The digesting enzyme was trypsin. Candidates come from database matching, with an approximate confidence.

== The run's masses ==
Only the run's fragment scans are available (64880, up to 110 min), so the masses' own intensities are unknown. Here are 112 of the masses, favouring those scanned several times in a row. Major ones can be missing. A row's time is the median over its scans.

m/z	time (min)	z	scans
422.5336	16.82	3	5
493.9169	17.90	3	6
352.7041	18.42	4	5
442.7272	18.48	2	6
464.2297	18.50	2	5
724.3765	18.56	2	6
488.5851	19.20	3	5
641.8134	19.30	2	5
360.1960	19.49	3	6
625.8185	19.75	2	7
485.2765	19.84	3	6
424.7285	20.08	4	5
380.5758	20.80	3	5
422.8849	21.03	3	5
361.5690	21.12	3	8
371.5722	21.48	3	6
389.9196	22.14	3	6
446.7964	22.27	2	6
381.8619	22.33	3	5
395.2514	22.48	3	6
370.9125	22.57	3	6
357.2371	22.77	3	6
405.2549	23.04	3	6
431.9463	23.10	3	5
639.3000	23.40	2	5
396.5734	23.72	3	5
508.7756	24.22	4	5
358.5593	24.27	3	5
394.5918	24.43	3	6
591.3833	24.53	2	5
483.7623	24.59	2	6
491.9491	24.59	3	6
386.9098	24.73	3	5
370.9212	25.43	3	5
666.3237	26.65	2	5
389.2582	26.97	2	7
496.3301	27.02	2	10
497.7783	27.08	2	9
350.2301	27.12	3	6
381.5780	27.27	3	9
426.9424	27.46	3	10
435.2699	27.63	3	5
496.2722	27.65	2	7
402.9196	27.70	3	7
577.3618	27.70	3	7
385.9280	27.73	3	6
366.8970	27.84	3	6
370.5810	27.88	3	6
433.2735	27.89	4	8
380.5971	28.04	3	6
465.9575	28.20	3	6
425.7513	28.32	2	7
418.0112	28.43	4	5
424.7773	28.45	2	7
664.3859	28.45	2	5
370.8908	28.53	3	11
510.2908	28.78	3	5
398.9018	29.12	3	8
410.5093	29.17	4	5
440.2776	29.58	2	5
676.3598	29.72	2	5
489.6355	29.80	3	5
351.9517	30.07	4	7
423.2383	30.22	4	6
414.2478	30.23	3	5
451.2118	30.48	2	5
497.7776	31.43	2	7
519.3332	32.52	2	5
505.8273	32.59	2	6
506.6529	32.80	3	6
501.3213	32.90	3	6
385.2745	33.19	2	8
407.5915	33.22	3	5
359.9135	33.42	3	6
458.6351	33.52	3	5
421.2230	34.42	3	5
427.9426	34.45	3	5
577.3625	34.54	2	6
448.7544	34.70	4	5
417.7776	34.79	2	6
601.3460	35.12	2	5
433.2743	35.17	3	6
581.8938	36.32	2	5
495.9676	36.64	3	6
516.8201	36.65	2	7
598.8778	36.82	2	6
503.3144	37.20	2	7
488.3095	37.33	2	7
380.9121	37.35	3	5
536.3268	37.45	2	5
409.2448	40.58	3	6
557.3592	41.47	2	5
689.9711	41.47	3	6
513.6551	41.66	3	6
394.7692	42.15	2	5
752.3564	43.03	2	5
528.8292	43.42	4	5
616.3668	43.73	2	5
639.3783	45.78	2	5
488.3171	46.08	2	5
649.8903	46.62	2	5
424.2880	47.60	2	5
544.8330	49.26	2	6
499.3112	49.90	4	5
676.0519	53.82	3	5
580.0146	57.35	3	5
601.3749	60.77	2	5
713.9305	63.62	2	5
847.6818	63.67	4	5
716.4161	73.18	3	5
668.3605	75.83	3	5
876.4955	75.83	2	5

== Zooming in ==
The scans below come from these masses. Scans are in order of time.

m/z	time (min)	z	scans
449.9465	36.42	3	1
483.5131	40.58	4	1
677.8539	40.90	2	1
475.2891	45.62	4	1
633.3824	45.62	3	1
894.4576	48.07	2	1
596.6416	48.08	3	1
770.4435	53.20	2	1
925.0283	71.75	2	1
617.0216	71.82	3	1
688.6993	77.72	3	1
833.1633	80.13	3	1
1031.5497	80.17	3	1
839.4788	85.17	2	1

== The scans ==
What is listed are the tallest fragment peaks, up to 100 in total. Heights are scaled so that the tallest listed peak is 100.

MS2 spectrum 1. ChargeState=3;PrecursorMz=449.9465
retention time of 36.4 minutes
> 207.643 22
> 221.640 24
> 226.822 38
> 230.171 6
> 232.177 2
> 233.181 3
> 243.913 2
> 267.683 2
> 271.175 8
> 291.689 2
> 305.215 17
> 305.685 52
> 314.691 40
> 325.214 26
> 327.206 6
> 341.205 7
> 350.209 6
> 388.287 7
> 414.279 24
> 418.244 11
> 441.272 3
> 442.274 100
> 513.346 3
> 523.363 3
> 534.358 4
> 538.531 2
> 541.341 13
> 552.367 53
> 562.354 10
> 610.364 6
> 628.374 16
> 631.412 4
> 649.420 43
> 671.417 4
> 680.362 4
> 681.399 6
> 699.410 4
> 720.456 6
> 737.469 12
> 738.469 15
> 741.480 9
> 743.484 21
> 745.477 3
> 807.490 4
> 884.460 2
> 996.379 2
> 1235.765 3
Interpreted peaks:
| m/z | ion |
|---|---|
| 552.367 | y2 |
| 649.420 | y3 |
| 325.214 | y3(2+) |
| 720.456 | y4 |
| 807.490 | y5 |
| 442.274 | b1 |
| 221.640 | b1(2+) |
| 541.341 | b2 |
| 271.175 | b2(2+) |
| 628.374 | b3 |
| 314.691 | b3(2+) |
| 699.410 | b4 |
| 350.209 | b4(2+) |
| 534.358 | y2-18 |
| 267.683 | y2-18(2+) |
| 631.412 | y3-18 |
| 610.364 | b3-18 |
| 305.685 | b3-18(2+) |
| 681.399 | b4-18 |
| 341.205 | b4-18(2+) |
| 414.279 | a1 |
| 513.346 | a2 |
| 671.417 | a4 |
| 305.215 | cleaved tag |
Matches:
1) [+304.2071]-HVSAPTK[+304.2071]	99%

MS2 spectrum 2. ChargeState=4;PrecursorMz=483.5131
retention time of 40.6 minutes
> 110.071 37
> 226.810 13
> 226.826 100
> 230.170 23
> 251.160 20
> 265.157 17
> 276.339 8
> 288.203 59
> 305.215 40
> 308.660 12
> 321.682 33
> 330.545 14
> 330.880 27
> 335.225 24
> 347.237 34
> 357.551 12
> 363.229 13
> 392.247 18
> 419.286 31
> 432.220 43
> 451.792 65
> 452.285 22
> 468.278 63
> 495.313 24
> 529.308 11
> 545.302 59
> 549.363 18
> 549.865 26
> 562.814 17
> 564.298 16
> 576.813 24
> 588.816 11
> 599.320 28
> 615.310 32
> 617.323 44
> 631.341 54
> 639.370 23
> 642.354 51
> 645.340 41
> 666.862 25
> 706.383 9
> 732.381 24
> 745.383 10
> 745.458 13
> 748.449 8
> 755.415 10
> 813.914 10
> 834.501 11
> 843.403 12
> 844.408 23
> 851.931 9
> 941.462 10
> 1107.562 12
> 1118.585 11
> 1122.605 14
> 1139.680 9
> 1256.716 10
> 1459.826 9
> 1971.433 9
Interpreted peaks:
| m/z | ion |
|---|---|
| 432.220 | y3 |
| 545.302 | y4 |
| 642.354 | y5 |
| 321.682 | y5(2+) |
| 588.816 | y10(2+) |
| 617.323 | y11(2+) |
| 666.862 | y12(2+) |
| 732.381 | y13(2+) |
| 468.278 | b1 |
| 599.320 | b2 |
| 755.415 | b4 |
| 576.813 | b8(2+) |
| 645.340 | b9(2+) |
| 110.071 | immonium H |
| 305.215 | cleaved tag |
Matches:
1) [+304.2071]-YMVGGRPSHPLQER	99%

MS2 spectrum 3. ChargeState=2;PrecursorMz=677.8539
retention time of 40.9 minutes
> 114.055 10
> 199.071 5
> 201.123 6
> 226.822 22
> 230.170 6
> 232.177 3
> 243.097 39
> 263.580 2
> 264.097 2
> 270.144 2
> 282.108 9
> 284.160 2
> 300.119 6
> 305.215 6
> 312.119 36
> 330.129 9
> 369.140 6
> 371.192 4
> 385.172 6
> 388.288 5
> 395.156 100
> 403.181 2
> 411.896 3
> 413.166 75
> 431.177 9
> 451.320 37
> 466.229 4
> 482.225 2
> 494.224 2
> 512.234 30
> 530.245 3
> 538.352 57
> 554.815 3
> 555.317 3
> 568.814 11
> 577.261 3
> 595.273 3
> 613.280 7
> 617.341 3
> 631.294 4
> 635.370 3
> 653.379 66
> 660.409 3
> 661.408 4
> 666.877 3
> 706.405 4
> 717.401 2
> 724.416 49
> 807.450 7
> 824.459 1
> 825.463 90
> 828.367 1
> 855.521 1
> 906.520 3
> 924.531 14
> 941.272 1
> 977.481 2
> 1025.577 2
Interpreted peaks:
| m/z | ion |
|---|---|
| 451.320 | y1 |
| 538.352 | y2 |
| 653.379 | y3 |
| 724.416 | y4 |
| 825.463 | y5 |
| 924.531 | y6 |
| 1025.577 | y7 |
| 114.055 | b1 |
| 243.097 | b2 |
| 330.129 | b3 |
| 431.177 | b4 |
| 530.245 | b5 |
| 631.294 | b6 |
| 635.370 | y3-18 |
| 706.405 | y4-18 |
| 807.450 | y5-18 |
| 906.520 | y6-18 |
| 312.119 | b3-18 |
| 413.166 | b4-18 |
| 512.234 | b5-18 |
| 613.280 | b6-18 |
| 403.181 | a4 |
| 201.123 | int(TV) |
| 305.215 | cleaved tag |
Matches:
1) [+42.0106]-AESTVTADSK[+304.2071]	99%

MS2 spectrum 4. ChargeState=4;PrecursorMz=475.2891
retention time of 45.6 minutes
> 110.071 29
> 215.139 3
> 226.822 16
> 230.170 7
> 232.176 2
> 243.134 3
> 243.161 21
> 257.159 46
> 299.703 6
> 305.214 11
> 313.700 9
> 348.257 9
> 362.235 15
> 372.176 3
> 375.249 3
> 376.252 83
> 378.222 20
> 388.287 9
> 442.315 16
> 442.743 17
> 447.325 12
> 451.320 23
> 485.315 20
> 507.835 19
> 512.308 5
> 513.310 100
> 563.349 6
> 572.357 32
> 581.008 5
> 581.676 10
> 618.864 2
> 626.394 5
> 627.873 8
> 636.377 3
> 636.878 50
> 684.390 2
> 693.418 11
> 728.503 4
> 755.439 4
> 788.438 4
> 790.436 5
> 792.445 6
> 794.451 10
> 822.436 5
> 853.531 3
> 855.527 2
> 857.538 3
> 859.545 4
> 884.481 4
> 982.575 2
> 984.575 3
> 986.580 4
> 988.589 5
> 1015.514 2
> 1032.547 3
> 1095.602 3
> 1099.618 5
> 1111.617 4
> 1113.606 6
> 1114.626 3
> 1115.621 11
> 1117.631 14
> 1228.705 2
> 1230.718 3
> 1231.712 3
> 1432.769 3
Interpreted peaks:
| m/z | ion |
|---|---|
| 451.320 | y1 |
| 442.315 | y2(2+) |
| 507.835 | y3(2+) |
| 572.357 | y4(2+) |
| 636.878 | y5(2+) |
| 693.418 | y6(2+) |
| 376.252 | b1 |
| 513.310 | b2 |
| 257.159 | b2(2+) |
| 626.394 | b3 |
| 313.700 | b3(2+) |
| 755.439 | b4 |
| 378.222 | b4(2+) |
| 884.481 | b5 |
| 442.743 | b5(2+) |
| 1015.514 | b6 |
| 563.349 | y4-18(2+) |
| 627.873 | y5-18(2+) |
| 348.257 | a1 |
| 485.315 | a2 |
| 215.139 | int(IE-28) |
| 243.134 | int(IE) |
| 372.176 | int(IEE) |
| 822.436 | int(EEMK[+304.2071]) |
| 110.071 | immonium H |
| 305.214 | cleaved tag |
Matches:
1) [+304.2071]-AHIEEMK[+304.2071]K[+304.2071]	99%

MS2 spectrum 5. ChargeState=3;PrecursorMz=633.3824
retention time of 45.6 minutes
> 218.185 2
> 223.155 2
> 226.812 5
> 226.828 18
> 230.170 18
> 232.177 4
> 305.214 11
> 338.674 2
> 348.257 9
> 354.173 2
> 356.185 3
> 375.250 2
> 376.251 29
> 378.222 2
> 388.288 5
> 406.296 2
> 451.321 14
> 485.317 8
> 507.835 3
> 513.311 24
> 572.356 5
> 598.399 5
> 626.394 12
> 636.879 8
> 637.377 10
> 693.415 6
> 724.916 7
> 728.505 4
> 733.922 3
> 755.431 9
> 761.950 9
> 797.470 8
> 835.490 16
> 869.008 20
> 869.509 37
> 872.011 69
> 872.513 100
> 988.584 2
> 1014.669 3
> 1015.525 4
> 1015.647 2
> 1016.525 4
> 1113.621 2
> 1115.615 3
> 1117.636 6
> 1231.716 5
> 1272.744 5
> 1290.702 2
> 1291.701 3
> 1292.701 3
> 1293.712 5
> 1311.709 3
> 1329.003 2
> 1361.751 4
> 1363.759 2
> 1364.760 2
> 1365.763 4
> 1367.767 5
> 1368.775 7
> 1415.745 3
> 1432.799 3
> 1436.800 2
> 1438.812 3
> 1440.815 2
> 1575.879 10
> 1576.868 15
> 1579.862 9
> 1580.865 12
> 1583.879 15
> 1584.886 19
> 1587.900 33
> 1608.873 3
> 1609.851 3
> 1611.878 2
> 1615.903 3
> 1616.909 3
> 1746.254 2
Same neutral mass as scan 4, at another charge and at about the same time. Shared peaks include scan 4's b4, b4(2+), b6, y1, y3(2+), y4(2+), y5(2+) and y6(2+).
Interpreted peaks:
| m/z | ion |
|---|---|
| 451.321 | y1 |
| 1014.669 | y3 |
| 507.835 | y3(2+) |
| 572.356 | y4(2+) |
| 1272.744 | y5 |
| 636.879 | y5(2+) |
| 693.415 | y6(2+) |
| 761.950 | y7(2+) |
| 376.251 | b1 |
| 513.311 | b2 |
| 626.394 | b3 |
| 755.431 | b4 |
| 378.222 | b4(2+) |
| 1015.525 | b6 |
| 348.257 | a1 |
| 485.317 | a2 |
| 598.399 | a3 |
| 305.214 | cleaved tag |
| 637.377 | y5(2+) 13C |
| 1016.525 | b6 13C |
Matches:
1) [+304.2071]-AHIEEMK[+304.2071]K[+304.2071]	99%

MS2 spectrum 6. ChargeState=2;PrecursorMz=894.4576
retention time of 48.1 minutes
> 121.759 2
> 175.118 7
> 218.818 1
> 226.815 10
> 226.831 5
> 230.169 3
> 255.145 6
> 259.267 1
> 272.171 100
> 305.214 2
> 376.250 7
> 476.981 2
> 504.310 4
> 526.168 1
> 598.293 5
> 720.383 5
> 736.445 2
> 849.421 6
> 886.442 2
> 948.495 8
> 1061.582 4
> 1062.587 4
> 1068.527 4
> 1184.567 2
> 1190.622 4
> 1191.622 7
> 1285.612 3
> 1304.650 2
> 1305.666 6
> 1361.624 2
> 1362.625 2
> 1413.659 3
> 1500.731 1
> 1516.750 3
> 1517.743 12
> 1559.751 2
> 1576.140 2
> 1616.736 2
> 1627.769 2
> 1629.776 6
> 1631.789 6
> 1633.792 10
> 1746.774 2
Interpreted peaks:
| m/z | ion |
|---|---|
| 175.118 | y1 |
| 272.171 | y2 |
| 598.293 | y5 |
| 1068.527 | y9 |
| 376.250 | b1 |
| 504.310 | b2 |
| 720.383 | b4 |
| 849.421 | b5 |
| 948.495 | b6 |
| 1061.582 | b7 |
| 1190.622 | b8 |
| 1304.650 | b9 |
| 1516.750 | b11 |
| 255.145 | y2-17 |
| 305.214 | cleaved tag |
| 1062.587 | b7 13C |
Matches:
1) [+304.2071]-AQTDEVLENPDPR	99%

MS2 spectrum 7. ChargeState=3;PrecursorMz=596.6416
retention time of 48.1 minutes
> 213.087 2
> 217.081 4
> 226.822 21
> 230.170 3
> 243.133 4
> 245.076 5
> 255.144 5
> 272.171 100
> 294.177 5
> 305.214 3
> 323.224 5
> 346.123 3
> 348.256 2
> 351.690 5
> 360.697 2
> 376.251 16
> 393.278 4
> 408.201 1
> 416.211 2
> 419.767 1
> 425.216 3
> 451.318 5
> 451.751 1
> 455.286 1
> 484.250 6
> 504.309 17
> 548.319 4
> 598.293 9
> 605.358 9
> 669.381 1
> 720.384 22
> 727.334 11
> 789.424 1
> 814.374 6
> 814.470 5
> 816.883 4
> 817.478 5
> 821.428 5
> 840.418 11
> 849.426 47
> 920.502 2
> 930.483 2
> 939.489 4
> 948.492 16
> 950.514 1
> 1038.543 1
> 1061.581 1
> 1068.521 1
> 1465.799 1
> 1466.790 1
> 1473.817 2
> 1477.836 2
The same neutral mass as scan 6, in a different charge state and at about the same time. The peaks in common include that scan's b2, b4, b5, b6, b7, y2, y5 and y9.
Interpreted peaks:
| m/z | ion |
|---|---|
| 272.171 | y2 |
| 484.250 | y4 |
| 598.293 | y5 |
| 727.334 | y6 |
| 840.418 | y7 |
| 939.489 | y8 |
| 1068.521 | y9 |
| 376.251 | b1 |
| 504.309 | b2 |
| 605.358 | b3 |
| 720.384 | b4 |
| 849.426 | b5 |
| 948.492 | b6 |
| 1061.581 | b7 |
| 255.144 | y2-17 |
| 930.483 | b6-18 |
| 348.256 | a1 |
| 821.428 | a5 |
| 920.502 | a6 |
| 213.087 | int(PD) |
| 217.081 | int(TD) |
| 243.133 | int(LE) |
| 245.076 | int(DE) |
| 346.123 | int(TDE) |
| 305.214 | cleaved tag |
Matches:
1) [+304.2071]-AQTDEVLENPDPR	99%

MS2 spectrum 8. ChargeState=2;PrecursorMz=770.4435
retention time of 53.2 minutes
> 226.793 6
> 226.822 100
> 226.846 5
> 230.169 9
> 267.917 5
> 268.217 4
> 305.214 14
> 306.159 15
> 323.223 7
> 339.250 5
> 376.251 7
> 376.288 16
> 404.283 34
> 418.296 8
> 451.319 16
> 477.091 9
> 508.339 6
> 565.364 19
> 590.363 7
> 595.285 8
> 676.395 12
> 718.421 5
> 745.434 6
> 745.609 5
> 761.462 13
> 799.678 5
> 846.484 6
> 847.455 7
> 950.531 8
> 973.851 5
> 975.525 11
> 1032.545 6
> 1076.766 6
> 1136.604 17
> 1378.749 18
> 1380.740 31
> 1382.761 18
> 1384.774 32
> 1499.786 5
Interpreted peaks:
| m/z | ion |
|---|---|
| 451.319 | y1 |
| 508.339 | y2 |
| 565.364 | y3 |
| 950.531 | y6 |
| 1136.604 | y7 |
| 404.283 | b1 |
| 590.363 | b2 |
| 718.421 | b3 |
| 975.525 | b5 |
| 1032.545 | b6 |
| 676.395 | y4-17 |
| 376.288 | a1 |
| 305.214 | cleaved tag |
Matches:
1) [+304.2071]-VWQQ[+0.9840]QGGK[+304.2071]	50%
2) [+304.2071]-VWQQQ[+0.9840]GGK[+304.2071]	45%

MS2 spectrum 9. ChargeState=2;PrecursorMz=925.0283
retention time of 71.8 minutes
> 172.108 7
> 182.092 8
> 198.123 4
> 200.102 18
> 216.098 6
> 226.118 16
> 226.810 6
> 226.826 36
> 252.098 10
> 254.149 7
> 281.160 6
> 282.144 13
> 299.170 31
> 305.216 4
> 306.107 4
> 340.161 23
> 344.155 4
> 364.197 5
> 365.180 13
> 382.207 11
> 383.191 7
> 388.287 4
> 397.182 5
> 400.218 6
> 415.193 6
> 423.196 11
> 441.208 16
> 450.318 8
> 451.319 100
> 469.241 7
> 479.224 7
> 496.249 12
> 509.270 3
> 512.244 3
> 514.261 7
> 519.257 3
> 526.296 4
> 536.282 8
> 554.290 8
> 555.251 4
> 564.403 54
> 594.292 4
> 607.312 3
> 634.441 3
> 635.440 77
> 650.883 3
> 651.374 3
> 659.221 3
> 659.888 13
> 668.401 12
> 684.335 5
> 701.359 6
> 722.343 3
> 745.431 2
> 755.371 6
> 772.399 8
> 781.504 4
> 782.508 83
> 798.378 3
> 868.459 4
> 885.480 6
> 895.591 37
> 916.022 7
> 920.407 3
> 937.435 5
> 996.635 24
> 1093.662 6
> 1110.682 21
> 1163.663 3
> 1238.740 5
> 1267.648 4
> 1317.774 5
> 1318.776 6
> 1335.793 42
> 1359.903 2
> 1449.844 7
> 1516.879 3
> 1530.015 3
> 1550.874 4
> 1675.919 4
Interpreted peaks:
| m/z | ion |
|---|---|
| 451.319 | y1 |
| 564.403 | y2 |
| 635.440 | y3 |
| 782.508 | y4 |
| 895.591 | y5 |
| 996.635 | y6 |
| 1110.682 | y7 |
| 1238.740 | y8 |
| 1335.793 | y9 |
| 668.401 | y9(2+) |
| 1449.844 | y10 |
| 1550.874 | y11 |
| 200.102 | b2 |
| 299.170 | b3 |
| 400.218 | b4 |
| 514.261 | b5 |
| 1093.662 | y7-17 |
| 1317.774 | y9-18 |
| 1318.776 | y9-17 |
| 659.888 | y9-17(2+) |
| 182.092 | b2-18 |
| 281.160 | b3-18 |
| 282.144 | b3-17 |
| 382.207 | b4-18 |
| 383.191 | b4-17 |
| 496.249 | b5-18 |
| 594.292 | b6-17 |
| 722.343 | b7-17 |
| 937.435 | b9-17 |
| 1267.648 | b12-18 |
| 172.108 | a2 |
| 916.022 | prec-18(2+) |
| 198.123 | int(PQ-28) |
| 216.098 | int(TN) |
| 226.118 | int(PQ) |
| 340.161 | int(NPQ) |
| 344.155 | int(QNT) |
| 441.208 | int(TNPQ) |
| 554.290 | int(PQNTL) |
| 701.359 | int(PQNTLF) |
| 305.216 | cleaved tag |
Matches:
1) QAVTNPQNTLFAIK[+304.2071]	99%

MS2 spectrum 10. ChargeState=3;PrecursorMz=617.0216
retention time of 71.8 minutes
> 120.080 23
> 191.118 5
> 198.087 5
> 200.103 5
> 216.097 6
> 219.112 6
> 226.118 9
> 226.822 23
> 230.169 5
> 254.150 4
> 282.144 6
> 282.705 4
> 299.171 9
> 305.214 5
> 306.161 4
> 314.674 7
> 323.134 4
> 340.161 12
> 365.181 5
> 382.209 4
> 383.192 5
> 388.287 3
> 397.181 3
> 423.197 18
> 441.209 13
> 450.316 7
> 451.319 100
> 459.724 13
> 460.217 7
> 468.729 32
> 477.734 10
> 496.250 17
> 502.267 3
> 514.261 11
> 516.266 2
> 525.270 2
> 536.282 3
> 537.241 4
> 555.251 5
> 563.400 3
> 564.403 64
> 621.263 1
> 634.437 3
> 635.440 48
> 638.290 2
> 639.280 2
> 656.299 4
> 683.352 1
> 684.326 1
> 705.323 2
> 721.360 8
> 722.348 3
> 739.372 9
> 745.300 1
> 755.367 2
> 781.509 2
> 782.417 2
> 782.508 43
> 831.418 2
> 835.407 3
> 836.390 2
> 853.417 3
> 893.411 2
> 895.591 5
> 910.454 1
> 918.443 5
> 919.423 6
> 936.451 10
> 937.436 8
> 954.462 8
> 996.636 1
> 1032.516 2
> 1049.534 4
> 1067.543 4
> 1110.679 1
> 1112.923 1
The same neutral mass as scan 9, at another charge and at about the same time. Recurring here: that scan's b5, y1, y2, y3, y4, y5, y6 and y7.
Interpreted peaks:
| m/z | ion |
|---|---|
| 451.319 | y1 |
| 564.403 | y2 |
| 282.705 | y2(2+) |
| 635.440 | y3 |
| 782.508 | y4 |
| 895.591 | y5 |
| 996.636 | y6 |
| 1110.679 | y7 |
| 200.103 | b2 |
| 299.171 | b3 |
| 514.261 | b5 |
| 739.372 | b7 |
| 853.417 | b8 |
| 954.462 | b9 |
| 1067.543 | b10 |
| 282.144 | b3-17 |
| 382.209 | b4-18 |
| 383.192 | b4-17 |
| 496.250 | b5-18 |
| 721.360 | b7-18 |
| 722.348 | b7-17 |
| 835.407 | b8-18 |
| 836.390 | b8-17 |
| 936.451 | b9-18 |
| 937.436 | b9-17 |
| 1049.534 | b10-18 |
| 191.118 | int(FA-28) |
| 198.087 | int(TN-18) |
| 216.097 | int(TN) |
| 219.112 | int(FA) |
| 226.118 | int(PQ) |
| 340.161 | int(NPQ) |
| 441.209 | int(TNPQ) |
| 120.080 | immonium F |
| 305.214 | cleaved tag |
Matches:
1) QAVTNPQNTLFAIK[+304.2071]	99%

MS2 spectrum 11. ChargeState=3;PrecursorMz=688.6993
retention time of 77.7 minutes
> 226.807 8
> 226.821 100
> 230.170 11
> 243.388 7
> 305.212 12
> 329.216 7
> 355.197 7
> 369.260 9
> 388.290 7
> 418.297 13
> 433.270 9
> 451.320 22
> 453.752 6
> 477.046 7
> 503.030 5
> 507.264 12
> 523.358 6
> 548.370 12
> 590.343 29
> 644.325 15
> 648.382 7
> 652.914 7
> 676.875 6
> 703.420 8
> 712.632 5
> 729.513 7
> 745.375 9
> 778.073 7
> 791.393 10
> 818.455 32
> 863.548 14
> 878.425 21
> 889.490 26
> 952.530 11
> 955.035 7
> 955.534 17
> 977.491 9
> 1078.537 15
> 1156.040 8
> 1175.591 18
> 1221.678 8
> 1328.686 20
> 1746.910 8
Interpreted peaks:
| m/z | ion |
|---|---|
| 507.264 | y4 |
| 644.325 | y5 |
| 791.393 | y6 |
| 878.425 | y7 |
| 977.491 | y8 |
| 1078.537 | y9 |
| 1175.591 | y10 |
| 418.297 | b1 |
| 590.343 | b3 |
| 703.420 | b4 |
| 818.455 | b5 |
| 889.490 | b6 |
| 305.212 | cleaved tag |
Matches:
1) [+304.2071]-LGDLDAPTVSFHFANR	99%

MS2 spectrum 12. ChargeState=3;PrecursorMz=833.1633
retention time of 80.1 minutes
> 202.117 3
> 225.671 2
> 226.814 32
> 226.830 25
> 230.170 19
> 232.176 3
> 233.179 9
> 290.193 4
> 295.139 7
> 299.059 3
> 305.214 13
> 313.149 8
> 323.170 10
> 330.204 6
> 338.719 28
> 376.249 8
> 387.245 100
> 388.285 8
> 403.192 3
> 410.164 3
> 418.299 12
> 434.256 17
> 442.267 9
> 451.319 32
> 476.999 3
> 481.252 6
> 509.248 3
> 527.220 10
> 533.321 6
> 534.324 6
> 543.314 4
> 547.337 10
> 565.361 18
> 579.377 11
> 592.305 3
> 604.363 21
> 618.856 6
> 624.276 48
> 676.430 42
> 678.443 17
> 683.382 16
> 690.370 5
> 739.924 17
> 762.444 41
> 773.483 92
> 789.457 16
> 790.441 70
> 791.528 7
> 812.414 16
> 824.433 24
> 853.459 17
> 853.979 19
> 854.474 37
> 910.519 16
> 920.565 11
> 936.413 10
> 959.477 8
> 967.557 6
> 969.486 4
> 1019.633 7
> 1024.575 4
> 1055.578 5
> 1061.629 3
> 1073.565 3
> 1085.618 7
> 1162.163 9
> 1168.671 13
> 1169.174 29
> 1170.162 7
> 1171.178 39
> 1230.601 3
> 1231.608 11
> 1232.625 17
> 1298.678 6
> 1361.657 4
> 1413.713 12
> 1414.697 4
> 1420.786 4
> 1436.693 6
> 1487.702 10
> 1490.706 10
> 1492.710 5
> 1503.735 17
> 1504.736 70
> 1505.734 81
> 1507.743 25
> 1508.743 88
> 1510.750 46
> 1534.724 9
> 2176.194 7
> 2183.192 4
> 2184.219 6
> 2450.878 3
Interpreted peaks:
| m/z | ion |
|---|---|
| 451.319 | y1 |
| 565.361 | y2 |
| 678.443 | y3 |
| 791.528 | y4 |
| 920.565 | y5 |
| 1019.633 | y6 |
| 376.249 | b1 |
| 690.370 | b4 |
| 618.856 | b6(2+) |
| 683.382 | b7(2+) |
| 739.924 | b8(2+) |
| 789.457 | b9(2+) |
| 853.979 | b10(2+) |
| 910.519 | b11(2+) |
| 305.214 | cleaved tag |
| 854.474 | b10(2+) 13C |
Matches:
1) [+304.2071]-ANEANK[+304.2071]ELVELLNK[+304.2071]	65%
2) [+304.2071]-ANEANK[+304.2071]ELVEILNK[+304.2071]	25%
Probable co-eluting peptide: [+304.2071]-IEGWPPAGWDPSQPPQK[+304.2071], 3+, precursor 833.45. Ions: b2 547.337, y2 579.377, b3 604.363, y3 676.430, y4 773.483, b4 790.441, b7 1055.578, y7 1085.618, b9 1298.678, b10 1413.713, b11 1510.750

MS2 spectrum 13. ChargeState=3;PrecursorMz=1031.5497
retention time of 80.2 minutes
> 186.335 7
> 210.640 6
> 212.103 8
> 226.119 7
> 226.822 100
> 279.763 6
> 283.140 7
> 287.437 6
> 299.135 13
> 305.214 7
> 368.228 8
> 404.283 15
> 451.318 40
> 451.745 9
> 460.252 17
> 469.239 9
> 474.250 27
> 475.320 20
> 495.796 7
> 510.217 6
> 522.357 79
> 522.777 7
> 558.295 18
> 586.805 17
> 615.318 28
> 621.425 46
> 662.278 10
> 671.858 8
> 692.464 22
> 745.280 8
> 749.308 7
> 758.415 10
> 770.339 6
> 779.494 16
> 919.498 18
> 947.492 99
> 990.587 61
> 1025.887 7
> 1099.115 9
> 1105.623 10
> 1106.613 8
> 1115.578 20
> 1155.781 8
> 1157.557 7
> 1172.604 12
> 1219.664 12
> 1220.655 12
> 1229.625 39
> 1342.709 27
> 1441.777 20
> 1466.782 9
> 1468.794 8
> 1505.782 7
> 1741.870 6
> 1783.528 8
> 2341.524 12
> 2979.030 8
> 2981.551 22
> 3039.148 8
Interpreted peaks: no ion series assigned
Matches: not identified

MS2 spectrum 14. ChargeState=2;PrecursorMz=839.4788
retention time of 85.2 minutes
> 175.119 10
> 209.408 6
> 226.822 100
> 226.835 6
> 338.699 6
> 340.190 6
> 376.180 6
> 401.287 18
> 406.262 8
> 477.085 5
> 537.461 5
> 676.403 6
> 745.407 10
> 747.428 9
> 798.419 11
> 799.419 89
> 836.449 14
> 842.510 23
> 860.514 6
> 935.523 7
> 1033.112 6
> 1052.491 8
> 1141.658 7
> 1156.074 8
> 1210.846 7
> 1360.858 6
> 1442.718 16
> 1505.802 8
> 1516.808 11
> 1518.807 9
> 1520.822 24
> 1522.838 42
Interpreted peaks:
| m/z | ion |
|---|---|
| 175.119 | y1 |
| 401.287 | y3 |
| 842.510 | y8 |
| 1141.658 | y11 |
| 406.262 | b1 |
| 836.449 | b5 |
| 935.523 | b6 |
Matches:
1) [+304.2071]-TMALDVAGVDILR	99%

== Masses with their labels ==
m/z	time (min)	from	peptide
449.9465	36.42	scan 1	[+304.2071]-HVSAPTK[+304.2071]
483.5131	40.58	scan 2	[+304.2071]-YMVGGRPSHPLQER
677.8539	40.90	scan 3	[+42.0106]-AESTVTADSK[+304.2071]
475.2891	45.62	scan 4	[+304.2071]-AHIEEMK[+304.2071]K[+304.2071]
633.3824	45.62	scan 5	[+304.2071]-AHIEEMK[+304.2071]K[+304.2071]
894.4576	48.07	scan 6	[+304.2071]-AQTDEVLENPDPR
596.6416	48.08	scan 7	[+304.2071]-AQTDEVLENPDPR
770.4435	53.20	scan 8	[+304.2071]-VWQQ[+0.9840]QGGK[+304.2071] (site uncertain)
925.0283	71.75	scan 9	QAVTNPQNTLFAIK[+304.2071]
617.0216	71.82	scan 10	QAVTNPQNTLFAIK[+304.2071]
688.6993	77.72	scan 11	[+304.2071]-LGDLDAPTVSFHFANR
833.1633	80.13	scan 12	[+304.2071]-ANEANK[+304.2071]ELVELLNK[+304.2071] (I or L uncertain)
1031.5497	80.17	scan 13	unlabelled
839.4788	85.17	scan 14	[+304.2071]-TMALDVAGVDILR